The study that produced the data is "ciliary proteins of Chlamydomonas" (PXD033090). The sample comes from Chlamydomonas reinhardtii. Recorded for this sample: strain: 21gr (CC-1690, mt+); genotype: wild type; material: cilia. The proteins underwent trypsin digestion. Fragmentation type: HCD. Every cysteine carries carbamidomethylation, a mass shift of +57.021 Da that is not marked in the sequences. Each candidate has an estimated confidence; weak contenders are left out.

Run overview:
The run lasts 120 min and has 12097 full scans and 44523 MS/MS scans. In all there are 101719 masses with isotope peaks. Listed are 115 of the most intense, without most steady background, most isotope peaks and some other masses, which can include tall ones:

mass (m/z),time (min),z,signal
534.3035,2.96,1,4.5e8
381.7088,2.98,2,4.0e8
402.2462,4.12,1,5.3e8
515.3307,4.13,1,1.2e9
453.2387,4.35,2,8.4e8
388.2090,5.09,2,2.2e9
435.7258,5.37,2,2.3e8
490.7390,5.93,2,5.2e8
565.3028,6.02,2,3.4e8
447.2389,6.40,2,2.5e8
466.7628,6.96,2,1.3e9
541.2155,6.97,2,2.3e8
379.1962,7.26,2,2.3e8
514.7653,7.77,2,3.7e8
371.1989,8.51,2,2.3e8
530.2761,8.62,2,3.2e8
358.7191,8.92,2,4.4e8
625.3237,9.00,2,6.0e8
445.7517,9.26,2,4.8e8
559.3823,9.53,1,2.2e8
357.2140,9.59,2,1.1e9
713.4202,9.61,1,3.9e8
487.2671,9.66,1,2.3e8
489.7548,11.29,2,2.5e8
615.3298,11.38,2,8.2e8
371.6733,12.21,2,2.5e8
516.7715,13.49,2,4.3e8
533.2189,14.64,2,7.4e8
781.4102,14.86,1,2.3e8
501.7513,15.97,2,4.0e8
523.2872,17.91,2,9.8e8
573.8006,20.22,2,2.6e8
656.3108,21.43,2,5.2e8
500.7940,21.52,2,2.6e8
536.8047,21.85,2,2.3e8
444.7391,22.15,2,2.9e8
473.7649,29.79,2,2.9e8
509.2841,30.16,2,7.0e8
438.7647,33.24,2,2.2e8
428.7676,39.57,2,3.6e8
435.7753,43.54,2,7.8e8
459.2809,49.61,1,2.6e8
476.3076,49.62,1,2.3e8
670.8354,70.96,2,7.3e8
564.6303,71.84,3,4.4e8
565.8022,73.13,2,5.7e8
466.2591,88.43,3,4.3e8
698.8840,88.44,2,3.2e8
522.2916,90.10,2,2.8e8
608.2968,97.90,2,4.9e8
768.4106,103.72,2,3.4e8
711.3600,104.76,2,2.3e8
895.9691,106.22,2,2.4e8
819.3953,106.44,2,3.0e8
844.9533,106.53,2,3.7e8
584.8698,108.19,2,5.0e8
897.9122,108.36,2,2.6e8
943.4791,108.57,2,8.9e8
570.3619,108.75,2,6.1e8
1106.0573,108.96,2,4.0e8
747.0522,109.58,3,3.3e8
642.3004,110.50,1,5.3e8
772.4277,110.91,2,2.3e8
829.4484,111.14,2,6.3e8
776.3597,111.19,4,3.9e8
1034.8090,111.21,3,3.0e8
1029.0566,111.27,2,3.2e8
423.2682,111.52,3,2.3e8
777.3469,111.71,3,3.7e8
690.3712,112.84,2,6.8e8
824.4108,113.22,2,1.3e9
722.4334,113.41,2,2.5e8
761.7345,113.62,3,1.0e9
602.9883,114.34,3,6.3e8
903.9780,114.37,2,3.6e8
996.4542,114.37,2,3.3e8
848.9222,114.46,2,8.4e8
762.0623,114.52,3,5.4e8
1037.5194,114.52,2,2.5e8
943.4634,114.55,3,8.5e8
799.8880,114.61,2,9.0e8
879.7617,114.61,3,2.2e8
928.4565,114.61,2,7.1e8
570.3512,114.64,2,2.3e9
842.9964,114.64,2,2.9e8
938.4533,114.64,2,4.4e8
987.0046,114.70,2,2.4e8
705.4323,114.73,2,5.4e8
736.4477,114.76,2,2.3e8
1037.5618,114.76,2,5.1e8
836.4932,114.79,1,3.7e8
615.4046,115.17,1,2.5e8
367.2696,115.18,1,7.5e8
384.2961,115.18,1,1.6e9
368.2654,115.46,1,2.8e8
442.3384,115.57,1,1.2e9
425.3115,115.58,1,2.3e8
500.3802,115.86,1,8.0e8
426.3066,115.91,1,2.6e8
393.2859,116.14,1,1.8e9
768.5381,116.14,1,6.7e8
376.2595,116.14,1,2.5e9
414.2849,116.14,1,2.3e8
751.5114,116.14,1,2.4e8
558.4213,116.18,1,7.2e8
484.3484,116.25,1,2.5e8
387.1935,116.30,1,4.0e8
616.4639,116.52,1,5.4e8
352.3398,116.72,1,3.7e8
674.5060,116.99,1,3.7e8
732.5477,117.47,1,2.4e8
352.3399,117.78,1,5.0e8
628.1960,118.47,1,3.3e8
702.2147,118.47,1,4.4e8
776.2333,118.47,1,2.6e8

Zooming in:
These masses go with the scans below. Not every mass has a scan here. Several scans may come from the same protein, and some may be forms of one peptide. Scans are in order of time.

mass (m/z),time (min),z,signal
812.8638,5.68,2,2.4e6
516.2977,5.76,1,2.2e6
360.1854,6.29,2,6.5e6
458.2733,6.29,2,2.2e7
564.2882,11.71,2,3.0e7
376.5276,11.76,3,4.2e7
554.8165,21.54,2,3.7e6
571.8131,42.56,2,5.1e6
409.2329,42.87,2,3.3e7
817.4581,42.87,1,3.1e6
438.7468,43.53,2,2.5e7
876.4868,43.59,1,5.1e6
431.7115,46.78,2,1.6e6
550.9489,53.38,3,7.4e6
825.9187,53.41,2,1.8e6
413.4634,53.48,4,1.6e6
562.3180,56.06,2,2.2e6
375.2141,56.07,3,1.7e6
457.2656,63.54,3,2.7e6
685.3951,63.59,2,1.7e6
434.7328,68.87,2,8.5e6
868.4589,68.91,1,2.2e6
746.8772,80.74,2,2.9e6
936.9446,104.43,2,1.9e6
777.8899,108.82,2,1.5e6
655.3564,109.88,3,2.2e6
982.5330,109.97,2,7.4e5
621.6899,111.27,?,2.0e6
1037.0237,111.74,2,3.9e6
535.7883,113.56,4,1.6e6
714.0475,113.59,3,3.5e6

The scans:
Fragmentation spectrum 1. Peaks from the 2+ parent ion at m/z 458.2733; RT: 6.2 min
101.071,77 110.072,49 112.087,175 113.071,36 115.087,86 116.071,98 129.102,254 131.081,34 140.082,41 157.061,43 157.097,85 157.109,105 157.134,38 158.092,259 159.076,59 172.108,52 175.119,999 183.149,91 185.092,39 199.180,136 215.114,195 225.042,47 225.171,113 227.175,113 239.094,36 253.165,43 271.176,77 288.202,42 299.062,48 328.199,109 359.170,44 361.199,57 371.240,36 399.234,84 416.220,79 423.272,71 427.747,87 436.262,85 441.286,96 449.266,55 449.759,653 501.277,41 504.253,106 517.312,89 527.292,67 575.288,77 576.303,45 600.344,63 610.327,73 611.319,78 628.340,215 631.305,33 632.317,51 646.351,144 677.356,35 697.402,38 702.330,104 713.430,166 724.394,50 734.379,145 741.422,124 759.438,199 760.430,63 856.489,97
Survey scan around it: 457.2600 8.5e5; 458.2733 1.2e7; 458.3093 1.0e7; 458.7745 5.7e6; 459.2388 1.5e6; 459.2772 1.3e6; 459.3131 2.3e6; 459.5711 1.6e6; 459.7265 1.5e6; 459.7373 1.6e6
Top hit: RIEQTLR, very strong, 99%
From: CCDC113/CCDC96 coiled-coil domain-containing protein (CHLRE_03g160050v5, A0A2K3DWC0)
Assignments:
* 175.119 = y1
* 449.759 = prec-NH3++
* 158.092 = y1-NH3
* 628.340 = b5
* 759.438 = y6
* 112.087 = imm(R-NH3)
* 713.430 = a6
* 646.351 = y5
* 741.422 = b6
* 157.109 = y1-H2O
* 517.312 = y4
* 399.234 = b3
* 611.319 = b5-NH3
* 271.176 = y2-NH3
* 101.071 = imm(Q)
* 610.327 = b5-H2O
* 527.292 = b4
* 600.344 = a5
* 449.266 = prec-H2O++
* 724.394 = b6-NH3
* 253.165 = b2-NH3
* 288.202 = y2
* 371.240 = a3

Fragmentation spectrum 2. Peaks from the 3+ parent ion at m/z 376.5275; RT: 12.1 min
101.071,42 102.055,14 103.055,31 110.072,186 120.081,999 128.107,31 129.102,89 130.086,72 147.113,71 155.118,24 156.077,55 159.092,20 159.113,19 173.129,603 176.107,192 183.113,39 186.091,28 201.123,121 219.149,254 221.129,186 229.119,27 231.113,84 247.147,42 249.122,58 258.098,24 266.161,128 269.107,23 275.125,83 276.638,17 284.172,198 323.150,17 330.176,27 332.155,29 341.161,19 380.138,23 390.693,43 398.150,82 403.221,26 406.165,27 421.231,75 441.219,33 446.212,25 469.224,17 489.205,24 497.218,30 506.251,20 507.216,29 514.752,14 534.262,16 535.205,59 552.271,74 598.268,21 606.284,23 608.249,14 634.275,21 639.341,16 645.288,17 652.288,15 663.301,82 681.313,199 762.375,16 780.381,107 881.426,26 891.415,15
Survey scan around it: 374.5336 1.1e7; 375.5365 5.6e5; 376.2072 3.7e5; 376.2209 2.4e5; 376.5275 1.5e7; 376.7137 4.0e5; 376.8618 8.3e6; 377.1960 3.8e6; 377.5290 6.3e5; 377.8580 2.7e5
Top hit: VFTVEMHHK, very strong, 99%
From: Elongation factor Tu, chloroplastic (CHLRE_12g498600v5, A0A2K3D3E1)
Assignments:
* 120.081 = imm(F)
* 173.129 = internal TV-CO
* 219.149 = a2
* 681.313 = y5
* 284.172 = y2
* 221.129 = internal FT-CO
* 110.072 = imm(H)
* 266.161 = y2-H2O
* 201.123 = internal TV
* 780.381 = y6
* 129.102 = y1-H2O
* 231.113 = internal FT-H2O
* 275.125 = internal HH
* 663.301 = y5-H2O
* 398.150 = internal EMH
* 421.231 = y3
* 552.271 = y4
* 130.086 = y1-NH3
* 147.113 = y1
* 535.205 = internal EMHH
* 249.122 = internal FT
* 390.693 = y6++
* 247.147 = b2
* 183.113 = internal TV-H2O
* 441.219 = y7++
* 497.218 = internal VEMH
* 332.155 = y5-H2O++
* 406.165 = internal MHH
* 330.176 = b3-H2O
* 229.119 = internal VE
* 881.426 = y7
* 403.221 = y3-H2O
* 380.138 = internal EMH-H2O
* 269.107 = internal MH
* 341.161 = y5++
* 276.638 = y4++
* 762.375 = y6-H2O
* 534.262 = y4-H2O
* 514.752 = y8++
* 102.055 = imm(E)

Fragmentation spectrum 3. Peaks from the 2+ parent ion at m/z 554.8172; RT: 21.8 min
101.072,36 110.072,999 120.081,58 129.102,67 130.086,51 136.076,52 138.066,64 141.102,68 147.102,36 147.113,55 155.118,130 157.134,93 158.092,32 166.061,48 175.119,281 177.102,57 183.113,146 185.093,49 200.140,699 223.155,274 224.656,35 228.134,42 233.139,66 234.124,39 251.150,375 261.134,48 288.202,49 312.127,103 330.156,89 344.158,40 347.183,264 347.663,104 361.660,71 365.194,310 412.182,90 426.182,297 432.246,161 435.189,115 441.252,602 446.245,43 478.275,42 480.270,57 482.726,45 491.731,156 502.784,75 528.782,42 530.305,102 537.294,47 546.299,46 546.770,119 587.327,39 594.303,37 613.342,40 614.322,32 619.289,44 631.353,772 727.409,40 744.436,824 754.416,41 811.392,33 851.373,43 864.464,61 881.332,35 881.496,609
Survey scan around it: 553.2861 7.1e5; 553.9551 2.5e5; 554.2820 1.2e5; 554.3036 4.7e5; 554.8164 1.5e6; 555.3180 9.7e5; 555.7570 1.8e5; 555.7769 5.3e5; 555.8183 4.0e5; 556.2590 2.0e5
Top hit: NIHLTNQLR, very strong, 99%
From: CCDC113/CCDC96 coiled-coil domain-containing protein (CHLRE_03g160050v5, A0A2K3DWC0)
Assignments:
* 110.072 = imm(H)
* 744.436 = y6
* 631.353 = y5
* 200.140 = a2
* 881.496 = y7
* 441.252 = y7++
* 251.150 = internal IH
* 365.194 = b3
* 175.119 = y1
* 223.155 = internal IH-CO
* 432.246 = y7-H2O++
* 530.305 = y4
* 864.464 = y7-NH3
* 288.202 = y2
* 546.299 = prec-NH3++
* 478.275 = b4
* 228.134 = b2
* 727.409 = y6-NH3
* 613.342 = y5-H2O
* 344.158 = internal TNQ
* 101.072 = imm(Q)
* 614.322 = y5-NH3
* 158.092 = y1-NH3

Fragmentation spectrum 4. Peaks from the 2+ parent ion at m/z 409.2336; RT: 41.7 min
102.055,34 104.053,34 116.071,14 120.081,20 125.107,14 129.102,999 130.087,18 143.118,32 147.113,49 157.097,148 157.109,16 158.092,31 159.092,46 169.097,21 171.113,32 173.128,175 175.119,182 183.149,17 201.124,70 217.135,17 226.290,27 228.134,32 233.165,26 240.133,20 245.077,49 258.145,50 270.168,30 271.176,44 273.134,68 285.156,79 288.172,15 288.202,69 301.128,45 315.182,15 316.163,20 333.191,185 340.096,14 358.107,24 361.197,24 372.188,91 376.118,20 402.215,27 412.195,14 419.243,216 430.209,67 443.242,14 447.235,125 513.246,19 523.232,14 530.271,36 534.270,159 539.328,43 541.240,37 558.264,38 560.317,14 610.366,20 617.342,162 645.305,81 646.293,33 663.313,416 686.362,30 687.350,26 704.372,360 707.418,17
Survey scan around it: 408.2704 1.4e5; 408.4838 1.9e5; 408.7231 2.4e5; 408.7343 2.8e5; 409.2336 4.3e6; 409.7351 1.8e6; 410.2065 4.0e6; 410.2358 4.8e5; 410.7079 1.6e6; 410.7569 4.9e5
Top hit: ISGINWK, very strong, 99%
From: Elongation factor Tu, chloroplastic (CHLRE_12g498600v5, A0A2K3D3E1)
Assignments:
* 129.102 = y1-H2O
* 704.372 = y6
* 333.191 = y2
* 173.128 = a2
* 617.342 = y5
* 447.235 = y3
* 372.188 = internal SGIN
* 285.156 = internal GIN
* 201.124 = b2
* 430.209 = y3-NH3
* 258.145 = b3
* 147.113 = y1
* 159.092 = imm(W)
* 686.362 = y6-H2O
* 687.350 = y6-NH3
* 240.133 = b3-H2O
* 316.163 = y2-NH3
* 130.087 = y1-NH3
* 315.182 = y2-H2O
* 560.317 = y4

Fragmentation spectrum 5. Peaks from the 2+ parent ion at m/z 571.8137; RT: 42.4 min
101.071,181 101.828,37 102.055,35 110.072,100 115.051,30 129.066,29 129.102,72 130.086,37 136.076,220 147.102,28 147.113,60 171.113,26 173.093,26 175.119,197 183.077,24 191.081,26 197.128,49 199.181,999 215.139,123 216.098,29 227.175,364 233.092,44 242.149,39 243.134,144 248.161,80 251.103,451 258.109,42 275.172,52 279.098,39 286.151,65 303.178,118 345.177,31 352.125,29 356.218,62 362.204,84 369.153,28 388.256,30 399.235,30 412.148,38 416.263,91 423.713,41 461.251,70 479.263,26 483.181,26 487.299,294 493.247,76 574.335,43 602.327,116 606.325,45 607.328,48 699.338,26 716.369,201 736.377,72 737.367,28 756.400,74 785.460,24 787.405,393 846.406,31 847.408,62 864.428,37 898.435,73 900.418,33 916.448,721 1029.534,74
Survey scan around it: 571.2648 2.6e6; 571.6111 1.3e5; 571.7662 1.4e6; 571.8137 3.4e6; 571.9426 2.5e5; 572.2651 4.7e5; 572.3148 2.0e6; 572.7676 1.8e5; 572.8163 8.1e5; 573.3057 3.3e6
Top hit: LLEANDALQR, very strong, 99%
From: CCDC113/CCDC96 coiled-coil domain-containing protein (CHLRE_03g160050v5, A0A2K3DWC0)
Assignments:
* 199.181 = a2
* 916.448 = y8
* 787.405 = y7
* 227.175 = b2
* 487.299 = y4
* 716.369 = y6
* 175.119 = y1
* 101.071 = imm(Q)
* 243.134 = internal LE
* 215.139 = internal LE-CO
* 303.178 = y2
* 602.327 = y5
* 416.263 = y3
* 1029.534 = y9
* 898.435 = y8-H2O
* 286.151 = y2-NH3
* 356.218 = b3
* 242.149 = internal LQ
* 102.055 = imm(E)
* 399.235 = y3-NH3
* 699.338 = y6-NH3

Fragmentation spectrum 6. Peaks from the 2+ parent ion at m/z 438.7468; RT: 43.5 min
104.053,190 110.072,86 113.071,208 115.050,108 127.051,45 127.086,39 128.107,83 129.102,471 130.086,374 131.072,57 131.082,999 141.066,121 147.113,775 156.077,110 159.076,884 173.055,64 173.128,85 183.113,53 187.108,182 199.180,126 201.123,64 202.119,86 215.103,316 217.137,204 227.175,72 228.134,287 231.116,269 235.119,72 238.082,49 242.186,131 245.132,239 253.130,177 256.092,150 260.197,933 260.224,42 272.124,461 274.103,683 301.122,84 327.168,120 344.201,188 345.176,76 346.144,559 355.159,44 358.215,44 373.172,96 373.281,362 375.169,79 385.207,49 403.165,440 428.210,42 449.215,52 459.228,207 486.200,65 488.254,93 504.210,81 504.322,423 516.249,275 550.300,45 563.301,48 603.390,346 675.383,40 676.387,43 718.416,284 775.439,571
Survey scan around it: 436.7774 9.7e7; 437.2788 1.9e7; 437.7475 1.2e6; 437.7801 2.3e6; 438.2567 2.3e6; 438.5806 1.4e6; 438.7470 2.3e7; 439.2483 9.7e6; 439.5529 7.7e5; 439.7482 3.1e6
Top hit: TGDVMILK, very strong, 99%
From: Elongation factor Tu, chloroplastic (CHLRE_12g498600v5, A0A2K3D3E1)
Assignments:
* 131.082 = a2
* 260.197 = y2
* 159.076 = b2
* 147.113 = y1
* 274.103 = b3
* 775.439 = y7
* 346.144 = internal DVM
* 129.102 = y1-H2O
* 272.124 = internal GDV
* 403.165 = internal GDVM
* 504.322 = y4
* 130.086 = y1-NH3
* 373.281 = y3
* 603.390 = y5
* 215.103 = internal DV
* 718.416 = y6
* 231.116 = internal VM
* 245.132 = internal MI
* 459.228 = internal DVMI
* 217.137 = internal MI-CO
* 104.053 = imm(M)
* 344.201 = internal VMI
* 187.108 = internal DV-CO
* 256.092 = b3-H2O
* 242.186 = y2-H2O
* 199.180 = internal IL-CO
* 141.066 = b2-H2O
* 373.172 = b4
* 504.210 = b5
* 345.176 = a4
* 227.175 = internal IL
* 486.200 = b5-H2O
* 173.055 = internal GD
* 358.215 = internal MIL
* 355.159 = b4-H2O

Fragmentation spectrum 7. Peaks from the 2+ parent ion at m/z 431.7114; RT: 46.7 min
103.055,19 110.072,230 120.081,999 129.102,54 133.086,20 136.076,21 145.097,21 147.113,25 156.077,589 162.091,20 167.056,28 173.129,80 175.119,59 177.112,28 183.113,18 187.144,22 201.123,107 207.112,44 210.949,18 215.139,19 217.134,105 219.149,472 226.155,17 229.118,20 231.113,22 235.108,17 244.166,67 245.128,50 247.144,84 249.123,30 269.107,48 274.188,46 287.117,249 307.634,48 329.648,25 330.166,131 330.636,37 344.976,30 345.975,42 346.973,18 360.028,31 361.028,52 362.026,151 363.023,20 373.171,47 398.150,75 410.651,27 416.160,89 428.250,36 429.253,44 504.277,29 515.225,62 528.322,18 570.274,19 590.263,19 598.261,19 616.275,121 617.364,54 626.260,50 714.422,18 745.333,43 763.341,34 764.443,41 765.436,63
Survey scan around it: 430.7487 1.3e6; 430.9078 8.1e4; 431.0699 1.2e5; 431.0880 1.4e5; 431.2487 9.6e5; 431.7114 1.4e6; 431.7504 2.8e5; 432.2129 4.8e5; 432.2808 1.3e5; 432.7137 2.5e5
Against scan 2, the neutral mass is about 265.15 Da lighter. Recurring here: that scan's b2. Shifted by that mass: scan 2's y3 to 156.077 (y1 here), y4 to 287.117 (y2 here), y5 to 416.160 (y3 here), y6 to 515.225 (y4 here), y7 to 616.275 (y5 here).
Top hit: VFTVEMH, very strong, 99%
From: Elongation factor Tu, chloroplastic (CHLRE_12g498600v5, A0A2K3D3E1)
Assignments:
* 120.081 = imm(F)
* 156.077 = y1
* 219.149 = a2
* 287.117 = y2
* 110.072 = imm(H)
* 330.166 = internal TVE
* 616.275 = y5
* 201.123 = internal TV
* 416.160 = y3
* 247.144 = b2
* 173.129 = internal TV-CO
* 398.150 = y3-H2O
* 515.225 = y4
* 269.107 = y2-H2O
* 373.171 = y6-H2O++
* 429.253 = b4-H2O
* 745.333 = y6-H2O
* 763.341 = y6
* 249.123 = internal FT
* 231.113 = internal FT-H2O
* 229.118 = internal VE
* 598.261 = y5-H2O
* 183.113 = internal TV-H2O

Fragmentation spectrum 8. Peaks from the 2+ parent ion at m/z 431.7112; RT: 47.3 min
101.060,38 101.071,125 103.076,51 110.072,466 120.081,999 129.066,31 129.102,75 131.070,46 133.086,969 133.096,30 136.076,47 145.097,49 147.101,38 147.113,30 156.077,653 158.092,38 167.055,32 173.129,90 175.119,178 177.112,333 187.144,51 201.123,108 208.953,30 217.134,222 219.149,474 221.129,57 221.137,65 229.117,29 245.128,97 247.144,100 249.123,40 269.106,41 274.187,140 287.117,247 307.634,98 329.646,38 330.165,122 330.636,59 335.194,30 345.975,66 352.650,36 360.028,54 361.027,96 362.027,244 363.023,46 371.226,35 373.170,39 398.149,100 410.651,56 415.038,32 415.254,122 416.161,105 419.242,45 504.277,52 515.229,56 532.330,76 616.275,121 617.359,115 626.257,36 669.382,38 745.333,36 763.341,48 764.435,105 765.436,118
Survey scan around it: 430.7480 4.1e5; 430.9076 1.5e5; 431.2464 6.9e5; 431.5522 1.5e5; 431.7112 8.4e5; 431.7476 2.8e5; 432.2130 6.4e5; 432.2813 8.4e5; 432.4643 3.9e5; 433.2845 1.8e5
Same precursor as scan 7. Shared peaks include that scan's b2, y1, y2, y3, y4, y5 and y6.
Top hit: VFTVEMH, very strong, 99%
From: Elongation factor Tu, chloroplastic (CHLRE_12g498600v5, A0A2K3D3E1)
Assignments:
* 120.081 = imm(F)
* 156.077 = y1
* 219.149 = a2
* 110.072 = imm(H)
* 287.117 = y2
* 330.165 = internal TVE
* 616.275 = y5
* 201.123 = internal TV
* 416.161 = y3
* 247.144 = b2
* 398.149 = y3-H2O
* 173.129 = internal TV-CO
* 221.129 = internal FT-CO
* 515.229 = y4
* 763.341 = y6
* 269.106 = y2-H2O
* 249.123 = internal FT
* 373.170 = y6-H2O++
* 745.333 = y6-H2O
* 229.117 = internal VE

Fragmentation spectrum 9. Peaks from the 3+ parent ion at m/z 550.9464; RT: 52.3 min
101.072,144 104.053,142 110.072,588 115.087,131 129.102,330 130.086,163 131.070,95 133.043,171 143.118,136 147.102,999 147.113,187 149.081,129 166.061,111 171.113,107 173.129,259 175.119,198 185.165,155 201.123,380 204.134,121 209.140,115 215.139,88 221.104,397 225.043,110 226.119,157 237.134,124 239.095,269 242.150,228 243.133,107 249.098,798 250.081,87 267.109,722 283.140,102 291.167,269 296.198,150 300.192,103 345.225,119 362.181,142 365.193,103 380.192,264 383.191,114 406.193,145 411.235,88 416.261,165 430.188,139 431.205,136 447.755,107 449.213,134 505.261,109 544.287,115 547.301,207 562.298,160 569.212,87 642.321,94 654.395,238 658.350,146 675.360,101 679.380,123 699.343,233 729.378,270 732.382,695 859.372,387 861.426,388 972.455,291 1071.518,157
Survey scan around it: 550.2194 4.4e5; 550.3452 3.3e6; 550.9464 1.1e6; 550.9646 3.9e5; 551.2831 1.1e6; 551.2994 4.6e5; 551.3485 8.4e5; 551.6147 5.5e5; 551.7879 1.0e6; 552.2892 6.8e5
Top hit: EHLSIVICGHVDSGK, very strong, 99%
From: Elongation factor Tu, chloroplastic (CHLRE_12g498600v5, A0A2K3D3E1)
Assignments:
* 249.098 = b2-H2O
* 267.109 = b2
* 110.072 = imm(H)
* 859.372 = y8
* 129.102 = y1-H2O
* 972.455 = y9
* 291.167 = y3
* 380.192 = b3
* 699.343 = y7
* 147.113 = y1
* 133.043 = imm(C(cam))
* 130.086 = y1-NH3
* 562.298 = b5-H2O
* 1071.518 = y10
* 406.193 = y4
* 362.181 = b3-H2O
* 430.188 = y8++
* 449.213 = b4-H2O
* 679.380 = b6
* 204.134 = y2
* 505.261 = y5
* 300.192 = internal SIV
* 642.321 = y6

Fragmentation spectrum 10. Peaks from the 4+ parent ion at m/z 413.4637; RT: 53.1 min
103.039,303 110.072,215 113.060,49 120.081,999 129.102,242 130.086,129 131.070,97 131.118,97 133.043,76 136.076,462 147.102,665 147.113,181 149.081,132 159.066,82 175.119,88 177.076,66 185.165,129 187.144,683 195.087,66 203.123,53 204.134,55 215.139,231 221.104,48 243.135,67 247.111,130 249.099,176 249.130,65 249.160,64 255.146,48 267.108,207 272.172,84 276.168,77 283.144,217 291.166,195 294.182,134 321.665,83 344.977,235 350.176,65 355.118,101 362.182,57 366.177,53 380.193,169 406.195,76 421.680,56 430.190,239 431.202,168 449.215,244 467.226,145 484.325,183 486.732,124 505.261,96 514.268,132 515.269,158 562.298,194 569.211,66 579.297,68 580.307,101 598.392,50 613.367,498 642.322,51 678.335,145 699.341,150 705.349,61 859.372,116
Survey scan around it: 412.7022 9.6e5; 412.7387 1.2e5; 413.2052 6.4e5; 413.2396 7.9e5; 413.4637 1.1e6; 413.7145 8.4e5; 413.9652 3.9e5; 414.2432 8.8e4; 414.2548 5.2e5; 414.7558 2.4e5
Same neutral mass as scan 9, in a different charge state. Shared peaks include scan 9's y2, y3, y4, y5, y6, y7, y8 and y8++.
Top hit: EHLSIVICGHVDSGK, very strong, 99%
From: Elongation factor Tu, chloroplastic (CHLRE_12g498600v5, A0A2K3D3E1)
Assignments:
* 449.215 = b4-H2O
* 129.102 = y1-H2O
* 430.190 = y8++
* 110.072 = imm(H)
* 267.108 = b2
* 291.166 = y3
* 562.298 = b5-H2O
* 147.113 = y1
* 249.099 = b2-H2O
* 380.193 = b3
* 699.341 = y7
* 467.226 = b4
* 130.086 = y1-NH3
* 486.732 = y9++
* 859.372 = y8
* 580.307 = b5
* 355.118 = internal CGH
* 505.261 = y5
* 321.665 = y6++
* 133.043 = imm(C(cam))
* 406.195 = y4
* 195.087 = y4-NH3++
* 350.176 = y7++
* 362.182 = b3-H2O
* 421.680 = y8-NH3++
* 204.134 = y2
* 642.322 = y6

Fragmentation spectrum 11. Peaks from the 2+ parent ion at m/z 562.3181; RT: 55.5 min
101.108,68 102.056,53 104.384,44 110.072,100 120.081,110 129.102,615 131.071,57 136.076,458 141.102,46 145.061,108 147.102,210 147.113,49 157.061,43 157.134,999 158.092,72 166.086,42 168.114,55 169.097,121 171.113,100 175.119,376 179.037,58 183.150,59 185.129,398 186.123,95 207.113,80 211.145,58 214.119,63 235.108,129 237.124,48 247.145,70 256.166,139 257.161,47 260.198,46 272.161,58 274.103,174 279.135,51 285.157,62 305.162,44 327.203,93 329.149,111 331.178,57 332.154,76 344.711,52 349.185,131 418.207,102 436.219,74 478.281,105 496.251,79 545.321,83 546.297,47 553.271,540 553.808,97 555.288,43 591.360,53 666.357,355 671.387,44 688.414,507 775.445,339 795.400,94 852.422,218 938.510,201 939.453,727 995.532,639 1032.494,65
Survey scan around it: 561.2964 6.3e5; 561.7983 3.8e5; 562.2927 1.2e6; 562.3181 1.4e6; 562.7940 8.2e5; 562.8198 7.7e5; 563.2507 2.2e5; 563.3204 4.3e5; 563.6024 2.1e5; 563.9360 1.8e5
Top hit: KGYSPIGFVR, very strong, 99%
From: Elongation factor Tu, chloroplastic (CHLRE_12g498600v5, A0A2K3D3E1)
Assignments:
* 995.532 = y9
* 688.414 = y6
* 136.076 = imm(Y)
* 175.119 = y1
* 775.445 = y7
* 938.510 = y8
* 349.185 = b3
* 169.097 = b2-NH3
* 120.081 = imm(F)
* 478.281 = y4
* 418.207 = b4-H2O
* 553.808 = prec-NH3++
* 186.123 = b2
* 436.219 = b4
* 158.092 = y1-NH3
* 101.108 = a1
* 331.178 = b3-H2O
* 168.114 = b2-H2O
* 591.360 = y5
* 344.711 = y6++
* 257.161 = y2-NH3
* 671.387 = y6-NH3
Probable co-eluting peptide: ALSGEIGFSSR, 2+, precursor 562.29. Ions: b2 185.129, b3 272.161, y4 496.251, y5 553.271, y6 666.357, y7 795.400, y8 852.422, y9 939.453

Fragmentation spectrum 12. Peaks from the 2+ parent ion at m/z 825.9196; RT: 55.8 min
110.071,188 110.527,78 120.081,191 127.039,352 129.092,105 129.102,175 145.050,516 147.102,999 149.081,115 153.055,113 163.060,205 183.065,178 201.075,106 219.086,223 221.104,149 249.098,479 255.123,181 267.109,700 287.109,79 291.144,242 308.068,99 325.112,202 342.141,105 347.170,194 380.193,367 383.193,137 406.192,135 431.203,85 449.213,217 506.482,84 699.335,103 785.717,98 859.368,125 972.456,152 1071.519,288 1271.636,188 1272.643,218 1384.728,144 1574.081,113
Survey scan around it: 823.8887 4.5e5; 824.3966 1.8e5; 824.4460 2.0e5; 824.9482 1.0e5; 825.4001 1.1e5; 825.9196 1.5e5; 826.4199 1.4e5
Same neutral mass as scan 10, in a different charge state, but 3 min later. Recurring here: that scan's b2, b3, y4, y7 and y8.
Top hit: EHLSIVICGHVDSGK, very strong, 99%
From: Elongation factor Tu, chloroplastic (CHLRE_12g498600v5, A0A2K3D3E1)
Assignments:
* 267.109 = b2
* 249.098 = b2-H2O
* 380.193 = b3
* 1071.519 = y10
* 1272.643 = y12 iso1
* 449.213 = b4-H2O
* 110.071 = imm(H)
* 1271.636 = y12
* 129.102 = y1-H2O
* 972.456 = y9
* 1384.728 = y13
* 406.192 = y4
* 859.368 = y8
* 699.335 = y7

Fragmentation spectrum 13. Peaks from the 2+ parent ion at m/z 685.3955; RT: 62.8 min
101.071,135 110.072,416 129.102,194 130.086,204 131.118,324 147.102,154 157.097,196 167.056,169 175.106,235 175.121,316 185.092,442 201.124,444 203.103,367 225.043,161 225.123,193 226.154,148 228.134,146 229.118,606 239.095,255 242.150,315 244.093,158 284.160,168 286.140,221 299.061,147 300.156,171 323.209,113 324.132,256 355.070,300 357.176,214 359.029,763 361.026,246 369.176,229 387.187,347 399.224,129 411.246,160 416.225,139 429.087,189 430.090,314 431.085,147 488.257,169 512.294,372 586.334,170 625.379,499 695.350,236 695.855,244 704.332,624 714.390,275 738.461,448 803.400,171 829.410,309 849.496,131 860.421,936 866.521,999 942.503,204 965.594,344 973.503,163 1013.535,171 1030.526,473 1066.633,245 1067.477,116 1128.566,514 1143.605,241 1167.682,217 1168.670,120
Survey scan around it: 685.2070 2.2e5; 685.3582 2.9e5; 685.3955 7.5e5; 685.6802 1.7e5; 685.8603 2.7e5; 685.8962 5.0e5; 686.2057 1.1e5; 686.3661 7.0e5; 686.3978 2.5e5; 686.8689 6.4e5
Top hit: TTTTVQILTHVR, very strong, 99%
From: CCDC113/CCDC96 coiled-coil domain-containing protein (CHLRE_03g160050v5, A0A2K3DWC0)
Assignments:
* 866.521 = y7
* 625.379 = y5
* 738.461 = y6
* 185.092 = b2-H2O
* 110.072 = imm(H)
* 512.294 = y4
* 203.103 = b2
* 387.187 = b4-H2O
* 965.594 = y8
* 175.121 = y1
* 1066.633 = y9
* 175.106 = a2
* 286.140 = b3-H2O
* 1167.682 = y10
* 942.503 = b9-NH3
* 411.246 = y3
* 101.071 = imm(Q)
* 849.496 = y7-NH3
Probable co-eluting peptide: VELGLGVSEQQGR, 2+, precursor 686.37. Ions: b2 229.118, b4 399.224, y4 488.257, y6 704.332, y7 803.400, y8 860.421, y9 973.503, y10 1030.526, y11 1143.605

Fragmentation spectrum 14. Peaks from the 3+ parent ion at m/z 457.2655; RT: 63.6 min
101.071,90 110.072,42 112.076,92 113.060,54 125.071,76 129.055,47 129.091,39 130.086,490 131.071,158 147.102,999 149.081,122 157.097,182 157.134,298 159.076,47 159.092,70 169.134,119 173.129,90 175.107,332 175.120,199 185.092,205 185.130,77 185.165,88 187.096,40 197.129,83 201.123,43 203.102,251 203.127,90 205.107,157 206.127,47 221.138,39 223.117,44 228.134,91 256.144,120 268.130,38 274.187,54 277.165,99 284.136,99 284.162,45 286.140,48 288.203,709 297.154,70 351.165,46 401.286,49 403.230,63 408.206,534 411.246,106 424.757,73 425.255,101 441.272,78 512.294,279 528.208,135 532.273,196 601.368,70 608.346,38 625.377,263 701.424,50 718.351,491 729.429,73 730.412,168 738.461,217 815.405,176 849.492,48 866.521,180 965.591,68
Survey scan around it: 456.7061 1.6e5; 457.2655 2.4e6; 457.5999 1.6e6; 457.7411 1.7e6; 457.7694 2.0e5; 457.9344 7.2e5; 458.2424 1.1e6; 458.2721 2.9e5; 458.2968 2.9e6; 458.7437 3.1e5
Same neutral mass as scan 13, in a different charge state. Shared peaks include scan 13's b2, y1, y3, y4, y5, y6, y7 and y8.
Top hit: TTTTVQILTHVR, very strong, 99%
From: CCDC113/CCDC96 coiled-coil domain-containing protein (CHLRE_03g160050v5, A0A2K3DWC0)
Assignments:
* 175.107 = a2
* 512.294 = y4
* 625.377 = y5
* 203.102 = b2
* 738.461 = y6
* 185.092 = b2-H2O
* 175.120 = y1
* 866.521 = y7
* 411.246 = y3
* 425.255 = y7-NH3++
* 101.071 = imm(Q)
* 424.757 = y7-H2O++
* 965.591 = y8
* 274.187 = y2
* 849.492 = y7-NH3
* 286.140 = b3-H2O
* 206.127 = y3++
* 110.072 = imm(H)
* 608.346 = y5-NH3
Probable co-eluting peptide: VPWEDLR, 2+, precursor 457.74. Ions: b2 197.129, y2 288.203, y3 403.230, y4 532.273, y5 718.351, y6 815.405

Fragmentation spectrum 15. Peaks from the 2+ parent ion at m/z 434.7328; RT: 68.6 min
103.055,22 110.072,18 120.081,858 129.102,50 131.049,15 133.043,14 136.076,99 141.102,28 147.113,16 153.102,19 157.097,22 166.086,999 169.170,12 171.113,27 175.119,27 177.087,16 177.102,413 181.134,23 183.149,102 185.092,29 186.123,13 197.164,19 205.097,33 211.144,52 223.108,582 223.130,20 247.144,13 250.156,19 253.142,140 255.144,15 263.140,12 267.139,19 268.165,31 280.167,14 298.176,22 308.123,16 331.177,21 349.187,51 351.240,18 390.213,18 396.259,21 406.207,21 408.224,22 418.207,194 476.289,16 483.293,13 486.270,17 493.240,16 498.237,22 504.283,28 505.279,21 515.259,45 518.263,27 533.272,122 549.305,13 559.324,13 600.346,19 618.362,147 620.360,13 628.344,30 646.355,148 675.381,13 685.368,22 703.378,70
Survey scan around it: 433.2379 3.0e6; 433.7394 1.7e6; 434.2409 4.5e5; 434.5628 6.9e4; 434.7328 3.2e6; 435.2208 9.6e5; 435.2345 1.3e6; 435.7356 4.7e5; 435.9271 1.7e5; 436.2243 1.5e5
Compared with scan 11, the neutral mass is about 255.17 Da lighter. The peaks in common include that scan's b2 and b3. Moved by the same mass: scan 11's y4 to 223.108 (y2 here).
Top hit: KGYSPIGF, strong, 95%
From: Elongation factor Tu, chloroplastic (CHLRE_12g498600v5, A0A2K3D3E1)
Assignments:
* 166.086 = y1
* 120.081 = imm(F)
* 223.108 = y2
* 418.207 = b4-H2O
* 646.355 = b6
* 618.362 = a6
* 533.272 = b5
* 183.149 = internal PI-CO
* 136.076 = imm(Y)
* 703.378 = b7
* 211.144 = internal PI
* 349.187 = b3
* 515.259 = b5-H2O
* 205.097 = y2-H2O
* 268.165 = internal PIG
* 628.344 = b6-H2O
* 185.092 = internal SP
* 171.113 = internal IG
* 685.368 = b7-H2O
* 157.097 = internal SP-CO
* 298.176 = internal SPI
* 331.177 = b3-H2O
* 505.279 = a5
* 267.139 = b5++
* 308.123 = internal GYS
* 280.167 = internal SPI-H2O
* 186.123 = b2
* 675.381 = a7

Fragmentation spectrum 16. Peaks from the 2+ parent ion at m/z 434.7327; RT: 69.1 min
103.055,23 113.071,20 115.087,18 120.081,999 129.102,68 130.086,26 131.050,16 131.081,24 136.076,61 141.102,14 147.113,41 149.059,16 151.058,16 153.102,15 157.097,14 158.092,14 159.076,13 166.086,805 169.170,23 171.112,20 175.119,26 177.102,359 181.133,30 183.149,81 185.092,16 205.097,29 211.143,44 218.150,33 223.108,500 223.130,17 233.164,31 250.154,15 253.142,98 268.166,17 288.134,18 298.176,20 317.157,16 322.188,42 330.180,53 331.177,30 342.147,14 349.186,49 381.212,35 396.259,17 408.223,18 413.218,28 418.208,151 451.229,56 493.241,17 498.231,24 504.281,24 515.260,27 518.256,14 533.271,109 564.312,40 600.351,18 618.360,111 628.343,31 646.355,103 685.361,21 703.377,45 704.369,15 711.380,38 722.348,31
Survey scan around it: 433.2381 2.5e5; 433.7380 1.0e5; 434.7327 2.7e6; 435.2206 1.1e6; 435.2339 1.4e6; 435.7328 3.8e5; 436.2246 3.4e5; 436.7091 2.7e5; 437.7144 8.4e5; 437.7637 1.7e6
Same precursor as scan 15. The peaks in common include that scan's b3, b5, b6, b7, y1 and y2.
Top hit: KGYSPIGF, strong, 95%
From: Elongation factor Tu, chloroplastic (CHLRE_12g498600v5, A0A2K3D3E1)
Assignments:
* 120.081 = imm(F)
* 166.086 = y1
* 223.108 = y2
* 418.208 = b4-H2O
* 618.360 = a6
* 533.271 = b5
* 646.355 = b6
* 183.149 = internal PI-CO
* 136.076 = imm(Y)
* 349.186 = b3
* 703.377 = b7
* 211.143 = internal PI
* 722.348 = y7-H2O
* 628.343 = b6-H2O
* 331.177 = b3-H2O
* 205.097 = y2-H2O
* 515.260 = b5-H2O
* 685.361 = b7-H2O
* 171.112 = internal IG
* 298.176 = internal SPI
* 268.166 = internal PIG
* 185.092 = internal SP
* 157.097 = internal SP-CO

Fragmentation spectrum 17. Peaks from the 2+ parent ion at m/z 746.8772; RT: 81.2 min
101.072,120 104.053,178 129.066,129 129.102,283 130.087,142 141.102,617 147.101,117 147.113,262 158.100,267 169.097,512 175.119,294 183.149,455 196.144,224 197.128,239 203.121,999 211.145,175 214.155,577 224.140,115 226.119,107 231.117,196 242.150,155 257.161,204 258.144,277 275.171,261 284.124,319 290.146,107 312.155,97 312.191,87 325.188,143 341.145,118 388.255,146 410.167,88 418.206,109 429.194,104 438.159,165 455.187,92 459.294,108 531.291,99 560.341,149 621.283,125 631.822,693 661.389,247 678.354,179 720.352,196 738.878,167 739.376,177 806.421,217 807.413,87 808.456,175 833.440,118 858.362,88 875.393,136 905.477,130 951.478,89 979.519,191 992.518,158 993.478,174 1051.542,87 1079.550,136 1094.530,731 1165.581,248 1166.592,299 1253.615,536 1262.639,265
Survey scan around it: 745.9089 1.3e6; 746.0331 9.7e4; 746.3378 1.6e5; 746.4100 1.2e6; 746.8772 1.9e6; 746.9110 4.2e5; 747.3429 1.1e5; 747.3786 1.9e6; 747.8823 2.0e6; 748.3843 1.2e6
Top hit: MVPADGNFTTAIQK, very strong, 99%
From: Elongation factor Tu, chloroplastic (CHLRE_12g498600v5, A0A2K3D3E1)
Assignments:
* 203.121 = a2
* 631.822 = y12++
* 284.124 = internal PAD
* 1166.592 = y11 iso1
* 129.102 = y1-H2O
* 258.144 = y2-NH3
* 1262.639 = y12
* 147.113 = y1
* 275.171 = y2
* 1165.581 = y11
* 661.389 = y6
* 257.161 = y2-H2O
* 231.117 = b2
* 979.519 = y9
* 104.053 = imm(M)
* 808.456 = y7
* 560.341 = y5
* 388.255 = y3
* 130.087 = y1-NH3
* 905.477 = y8-NH3
* 101.072 = imm(Q)
* 341.145 = internal PADG
* 459.294 = y4
* 455.187 = internal PADGN

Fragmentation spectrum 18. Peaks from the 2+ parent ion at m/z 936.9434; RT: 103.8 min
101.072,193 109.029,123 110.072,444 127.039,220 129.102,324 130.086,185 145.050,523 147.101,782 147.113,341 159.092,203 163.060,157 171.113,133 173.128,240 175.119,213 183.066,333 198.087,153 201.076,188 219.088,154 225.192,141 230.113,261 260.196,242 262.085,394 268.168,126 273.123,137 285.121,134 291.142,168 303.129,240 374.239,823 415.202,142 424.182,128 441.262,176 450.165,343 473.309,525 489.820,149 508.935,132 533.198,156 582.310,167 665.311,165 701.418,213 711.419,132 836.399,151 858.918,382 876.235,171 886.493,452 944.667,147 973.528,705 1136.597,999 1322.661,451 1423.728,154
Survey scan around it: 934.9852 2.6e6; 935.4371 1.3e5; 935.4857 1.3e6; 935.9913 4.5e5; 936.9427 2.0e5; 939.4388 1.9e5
Top hit: STNM(ox)TWYSGQEVVNLK, very strong, 99%
From: Elongation factor Tu, chloroplastic (CHLRE_12g498600v5, A0A2K3D3E1)
Assignments:
* 1136.597 = y10
* 374.239 = y3
* 973.528 = y9
* 473.309 = y4
* 886.493 = y8
* 1322.661 = y11
* 262.085 = internal NM(ox)
* 450.165 = b4
* 147.113 = y1
* 129.102 = y1-H2O
* 260.196 = y2
* 303.129 = b3
* 701.418 = y6
* 159.092 = imm(W)
* 101.072 = imm(Q)
* 130.086 = y1-NH3
* 533.198 = b5-H2O
* 1423.728 = y12
* 285.121 = b3-H2O

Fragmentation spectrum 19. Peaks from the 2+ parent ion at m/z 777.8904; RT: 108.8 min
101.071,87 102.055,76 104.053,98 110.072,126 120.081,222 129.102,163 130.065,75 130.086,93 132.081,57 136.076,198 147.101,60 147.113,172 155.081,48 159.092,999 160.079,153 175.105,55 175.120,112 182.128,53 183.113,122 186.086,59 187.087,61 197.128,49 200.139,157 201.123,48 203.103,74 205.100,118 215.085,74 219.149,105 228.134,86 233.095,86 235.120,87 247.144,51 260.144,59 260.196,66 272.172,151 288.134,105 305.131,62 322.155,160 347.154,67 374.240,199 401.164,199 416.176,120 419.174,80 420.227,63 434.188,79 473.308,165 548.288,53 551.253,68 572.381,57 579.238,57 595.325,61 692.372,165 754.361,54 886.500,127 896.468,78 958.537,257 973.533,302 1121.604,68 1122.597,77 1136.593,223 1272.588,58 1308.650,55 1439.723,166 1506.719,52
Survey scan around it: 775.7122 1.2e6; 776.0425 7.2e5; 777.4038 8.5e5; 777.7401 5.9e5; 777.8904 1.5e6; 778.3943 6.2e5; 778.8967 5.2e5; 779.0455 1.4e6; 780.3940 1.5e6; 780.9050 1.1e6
Compared with scan 18, this peptide measures about 318.11 Da lighter. Shared peaks include scan 18's y1, y2, y3, y4, y8, y9 and y10.
Top hit: MTWYSGQEVVNLK, strong, 90%
From: Elongation factor Tu, chloroplastic (CHLRE_12g498600v5, A0A2K3D3E1)
Assignments:
* 159.092 = imm(W)
* 973.533 = y9
* 1136.593 = y10
* 401.164 = b3-H2O
* 374.240 = y3
* 136.076 = imm(Y)
* 147.113 = y1
* 473.308 = y4
* 129.102 = y1-H2O
* 200.139 = internal NL-CO
* 886.500 = y8
* 205.100 = a2
* 288.134 = internal TW
* 104.053 = imm(M)
* 130.086 = y1-NH3
* 101.071 = imm(Q)
* 228.134 = internal NL
* 233.095 = b2
* 419.174 = b3
* 102.055 = imm(E)
* 215.085 = b2-H2O
* 260.196 = y2
* 186.086 = internal GQ
* 572.381 = y5

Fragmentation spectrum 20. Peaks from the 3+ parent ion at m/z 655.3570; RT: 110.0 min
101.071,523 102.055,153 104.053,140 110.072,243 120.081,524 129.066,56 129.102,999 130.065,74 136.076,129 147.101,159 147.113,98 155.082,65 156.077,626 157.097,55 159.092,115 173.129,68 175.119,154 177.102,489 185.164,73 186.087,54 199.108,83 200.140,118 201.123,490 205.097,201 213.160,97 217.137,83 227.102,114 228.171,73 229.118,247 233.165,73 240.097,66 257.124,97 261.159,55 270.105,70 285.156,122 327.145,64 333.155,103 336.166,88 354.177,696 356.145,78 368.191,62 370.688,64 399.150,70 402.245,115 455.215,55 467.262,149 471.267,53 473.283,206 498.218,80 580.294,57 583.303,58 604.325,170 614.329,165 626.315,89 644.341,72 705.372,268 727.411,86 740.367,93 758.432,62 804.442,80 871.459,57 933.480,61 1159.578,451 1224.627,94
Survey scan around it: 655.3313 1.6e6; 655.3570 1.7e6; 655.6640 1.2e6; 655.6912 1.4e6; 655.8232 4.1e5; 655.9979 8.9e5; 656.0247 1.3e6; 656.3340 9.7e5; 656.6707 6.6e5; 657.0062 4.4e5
Top hit: VEQGVVKPGDEVIFLPTH, very strong, 99%
From: Elongation factor Tu, chloroplastic (CHLRE_12g498600v5, A0A2K3D3E1)
Assignments:
* 354.177 = y3
* 156.077 = y1
* 120.081 = imm(F)
* 101.071 = imm(Q)
* 201.123 = a2
* 229.118 = b2
* 110.072 = imm(H)
* 614.329 = y5
* 102.055 = imm(E)
* 467.262 = y4
* 285.156 = internal QGV
* 257.124 = y2
* 1224.627 = y11
* 336.166 = y3-H2O
* 727.411 = y6
* 498.218 = internal PGDEV
* 804.442 = y15++
* 399.150 = internal PGDE
* 129.066 = y2++

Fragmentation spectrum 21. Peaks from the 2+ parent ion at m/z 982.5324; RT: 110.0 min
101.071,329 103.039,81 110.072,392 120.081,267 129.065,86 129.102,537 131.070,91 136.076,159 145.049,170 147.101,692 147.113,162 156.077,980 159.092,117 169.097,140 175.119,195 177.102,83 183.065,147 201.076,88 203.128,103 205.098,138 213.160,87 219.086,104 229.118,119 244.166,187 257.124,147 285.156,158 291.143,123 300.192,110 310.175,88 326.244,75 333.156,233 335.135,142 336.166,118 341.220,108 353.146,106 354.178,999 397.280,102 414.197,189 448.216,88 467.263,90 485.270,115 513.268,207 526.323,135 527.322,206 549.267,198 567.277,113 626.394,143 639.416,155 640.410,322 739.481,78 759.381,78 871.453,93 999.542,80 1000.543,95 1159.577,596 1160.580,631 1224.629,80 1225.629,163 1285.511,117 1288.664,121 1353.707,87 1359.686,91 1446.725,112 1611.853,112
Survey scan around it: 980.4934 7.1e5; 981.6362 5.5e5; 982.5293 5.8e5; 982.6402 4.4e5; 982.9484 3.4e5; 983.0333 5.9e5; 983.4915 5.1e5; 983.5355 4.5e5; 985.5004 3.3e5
The same neutral mass as scan 20, in a different charge state and at about the same time. The peaks in common include scan 20's b2, y1, y2, y3, y4 and y11.
Top hit: VEQGVVKPGDEVIFLPTH, strong, 90%
From: Elongation factor Tu, chloroplastic (CHLRE_12g498600v5, A0A2K3D3E1)
Assignments:
* 354.178 = y3
* 156.077 = y1
* 110.072 = imm(H)
* 101.071 = imm(Q)
* 120.081 = imm(F)
* 513.268 = b5
* 414.197 = b4
* 285.156 = internal QGV
* 257.124 = y2
* 229.118 = b2
* 336.166 = y3-H2O
* 485.270 = a5
* 467.263 = y4
* 1224.629 = y11

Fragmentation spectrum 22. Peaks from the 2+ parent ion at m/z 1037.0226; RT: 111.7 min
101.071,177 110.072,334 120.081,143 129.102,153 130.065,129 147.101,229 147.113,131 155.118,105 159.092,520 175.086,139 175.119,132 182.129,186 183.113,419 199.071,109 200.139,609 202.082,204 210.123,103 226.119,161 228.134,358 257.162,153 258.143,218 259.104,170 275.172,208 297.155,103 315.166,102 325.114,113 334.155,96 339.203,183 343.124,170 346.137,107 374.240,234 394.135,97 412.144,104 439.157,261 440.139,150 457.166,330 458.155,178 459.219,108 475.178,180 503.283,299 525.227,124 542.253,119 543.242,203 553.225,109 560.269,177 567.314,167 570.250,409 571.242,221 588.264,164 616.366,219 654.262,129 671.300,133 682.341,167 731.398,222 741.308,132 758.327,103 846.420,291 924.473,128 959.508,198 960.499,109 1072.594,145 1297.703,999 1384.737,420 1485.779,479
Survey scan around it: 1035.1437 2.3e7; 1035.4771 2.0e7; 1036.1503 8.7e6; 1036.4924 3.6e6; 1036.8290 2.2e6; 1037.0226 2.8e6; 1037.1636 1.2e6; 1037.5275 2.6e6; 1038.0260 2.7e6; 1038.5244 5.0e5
Top hit: ESGSNITSPQLLDDIEVQK, very strong, 99%
From: CCDC113/CCDC96 coiled-coil domain-containing protein (CHLRE_03g160050v5, A0A2K3DWC0)
Assignments:
* 1297.703 = y11
* 200.139 = internal NI-CO
* 1485.779 = y13
* 1384.737 = y12
* 570.250 = b6-H2O
* 228.134 = internal NI
* 457.166 = b5-H2O
* 503.283 = y4
* 846.420 = y7
* 374.240 = y3
* 731.398 = y6
* 571.242 = b6-NH3
* 616.366 = y5
* 258.143 = y2-NH3
* 275.172 = y2
* 202.082 = internal SN
* 959.508 = y8
* 339.203 = internal PQL
* 475.178 = b5
* 458.155 = b5-NH3
* 560.269 = a6
* 101.071 = imm(Q)
* 343.124 = b4-H2O
* 259.104 = internal GSN
* 682.341 = internal PQLLDD
* 567.314 = internal PQLLD
* 588.264 = b6
* 226.119 = internal PQ
* 257.162 = y2-H2O
* 129.102 = y1-H2O
* 1072.594 = y9
* 671.300 = b7-H2O
* 147.113 = y1
* 199.071 = b2-H2O
* 346.137 = internal SGSN
* 297.155 = internal SNI-H2O
* 758.327 = b8-H2O
* 315.166 = internal SNI

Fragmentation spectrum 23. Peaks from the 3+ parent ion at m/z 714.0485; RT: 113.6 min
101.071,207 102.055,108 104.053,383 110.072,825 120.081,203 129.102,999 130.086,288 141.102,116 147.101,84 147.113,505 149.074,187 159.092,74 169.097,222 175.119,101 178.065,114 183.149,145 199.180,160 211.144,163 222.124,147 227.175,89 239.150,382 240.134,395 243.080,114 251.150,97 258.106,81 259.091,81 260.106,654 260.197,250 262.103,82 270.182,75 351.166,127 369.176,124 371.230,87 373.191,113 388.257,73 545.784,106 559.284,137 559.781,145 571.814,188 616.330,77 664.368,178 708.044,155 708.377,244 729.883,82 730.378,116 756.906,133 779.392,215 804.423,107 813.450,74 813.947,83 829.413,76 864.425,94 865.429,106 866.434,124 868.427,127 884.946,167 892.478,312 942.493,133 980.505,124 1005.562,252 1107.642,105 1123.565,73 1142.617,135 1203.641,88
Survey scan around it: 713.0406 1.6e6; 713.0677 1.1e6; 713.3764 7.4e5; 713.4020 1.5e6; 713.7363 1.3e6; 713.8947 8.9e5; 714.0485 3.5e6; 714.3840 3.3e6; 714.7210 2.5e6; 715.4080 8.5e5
Top hit: QKEELAEGLHLIDFEQLK, very strong, 99%
From: CCDC113/CCDC96 coiled-coil domain-containing protein (CHLRE_03g160050v5, A0A2K3DWC0)
Assignments:
* 129.102 = y1-H2O
* 110.072 = imm(H)
* 147.113 = y1
* 240.134 = b2-NH3
* 239.150 = b2-H2O
* 892.478 = y7
* 130.086 = y1-NH3
* 1005.562 = y8
* 260.197 = y2
* 708.377 = prec-NH3+++
* 779.392 = y6
* 101.071 = a1
* 120.081 = b2-H2O++
* 571.814 = y9++
* 664.368 = y5
* 199.180 = internal LI-CO
* 708.044 = prec-H2O+++
* 559.781 = b10-NH3++
* 559.284 = b10-H2O++
* 1142.617 = y9
* 942.493 = y16++
* 756.906 = y13++
* 868.427 = b15-NH3++
* 369.176 = b3-NH3
* 980.505 = b9-H2O
* 730.378 = b13-NH3++
* 102.055 = imm(E)
* 251.150 = internal LH
* 227.175 = internal LI
* 371.230 = y3-NH3
* 813.947 = y14++ iso1
* 729.883 = b13-H2O++
* 258.106 = internal EQ
* 259.091 = internal EE
* 813.450 = y14++
* 388.257 = y3

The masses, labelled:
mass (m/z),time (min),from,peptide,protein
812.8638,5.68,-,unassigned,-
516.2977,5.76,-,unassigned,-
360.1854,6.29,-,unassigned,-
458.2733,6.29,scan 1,RIEQTLR,CCDC113/CCDC96 coiled-coil domain-containing protein (A0A2K3DWC0)
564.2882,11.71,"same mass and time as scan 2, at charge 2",VFTVEMHHK,"Elongation factor Tu, chloroplastic (A0A2K3D3E1)"
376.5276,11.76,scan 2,VFTVEMHHK,"Elongation factor Tu, chloroplastic (A0A2K3D3E1)"
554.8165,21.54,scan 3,NIHLTNQLR,CCDC113/CCDC96 coiled-coil domain-containing protein (A0A2K3DWC0)
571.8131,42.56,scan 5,LLEANDALQR,CCDC113/CCDC96 coiled-coil domain-containing protein (A0A2K3DWC0)
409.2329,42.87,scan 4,ISGINWK,"Elongation factor Tu, chloroplastic (A0A2K3D3E1)"
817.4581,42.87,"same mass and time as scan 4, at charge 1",ISGINWK,"Elongation factor Tu, chloroplastic (A0A2K3D3E1)"
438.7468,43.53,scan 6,TGDVMILK,"Elongation factor Tu, chloroplastic (A0A2K3D3E1)"
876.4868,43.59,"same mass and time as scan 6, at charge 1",TGDVMILK,"Elongation factor Tu, chloroplastic (A0A2K3D3E1)"
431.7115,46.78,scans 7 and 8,VFTVEMH,"Elongation factor Tu, chloroplastic (A0A2K3D3E1)"
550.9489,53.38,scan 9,EHLSIVICGHVDSGK,"Elongation factor Tu, chloroplastic (A0A2K3D3E1)"
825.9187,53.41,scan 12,EHLSIVICGHVDSGK,"Elongation factor Tu, chloroplastic (A0A2K3D3E1)"
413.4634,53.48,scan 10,EHLSIVICGHVDSGK,"Elongation factor Tu, chloroplastic (A0A2K3D3E1)"
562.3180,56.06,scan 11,KGYSPIGFVR,"Elongation factor Tu, chloroplastic (A0A2K3D3E1)"
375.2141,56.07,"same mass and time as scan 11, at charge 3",KGYSPIGFVR,"Elongation factor Tu, chloroplastic (A0A2K3D3E1)"
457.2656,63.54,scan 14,TTTTVQILTHVR,CCDC113/CCDC96 coiled-coil domain-containing protein (A0A2K3DWC0)
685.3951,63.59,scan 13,TTTTVQILTHVR,CCDC113/CCDC96 coiled-coil domain-containing protein (A0A2K3DWC0)
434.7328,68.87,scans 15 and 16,KGYSPIGF,"Elongation factor Tu, chloroplastic (A0A2K3D3E1)"
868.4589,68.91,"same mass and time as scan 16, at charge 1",KGYSPIGF,"Elongation factor Tu, chloroplastic (A0A2K3D3E1)"
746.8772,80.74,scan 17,MVPADGNFTTAIQK,"Elongation factor Tu, chloroplastic (A0A2K3D3E1)"
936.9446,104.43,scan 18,STNM(ox)TWYSGQEVVNLK,"Elongation factor Tu, chloroplastic (A0A2K3D3E1)"
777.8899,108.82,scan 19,MTWYSGQEVVNLK,"Elongation factor Tu, chloroplastic (A0A2K3D3E1)"
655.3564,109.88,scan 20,VEQGVVKPGDEVIFLPTH,"Elongation factor Tu, chloroplastic (A0A2K3D3E1)"
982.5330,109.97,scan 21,VEQGVVKPGDEVIFLPTH,"Elongation factor Tu, chloroplastic (A0A2K3D3E1)"
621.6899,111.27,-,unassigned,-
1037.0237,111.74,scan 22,ESGSNITSPQLLDDIEVQK,CCDC113/CCDC96 coiled-coil domain-containing protein (A0A2K3DWC0)
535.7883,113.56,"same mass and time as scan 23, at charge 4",QKEELAEGLHLIDFEQLK,CCDC113/CCDC96 coiled-coil domain-containing protein (A0A2K3DWC0)
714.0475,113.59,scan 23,QKEELAEGLHLIDFEQLK,CCDC113/CCDC96 coiled-coil domain-containing protein (A0A2K3DWC0)

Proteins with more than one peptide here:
- Scans 1, 3, 5, 13, 14, 22 and 23: 6 peptides of CCDC113/CCDC96 coiled-coil domain-containing protein (CHLRE_03g160050v5, A0A2K3DWC0). These scans cover residues 166-175, 297-330, 354-365 and 415-433 of its 490 residues.
- Scans 2, 4, 6, 7, 8, 9, 10, 11, 12, 15, 16, 17, 18, 19, 20 and 21: 11 peptides of Elongation factor Tu, chloroplastic (CHLRE_12g498600v5, A0A2K3D3E1). These scans cover residues 45-59, 154-167, 255-270, 319-336, 346-354, 380-387, 413-422 and 430-436 of its 502 residues.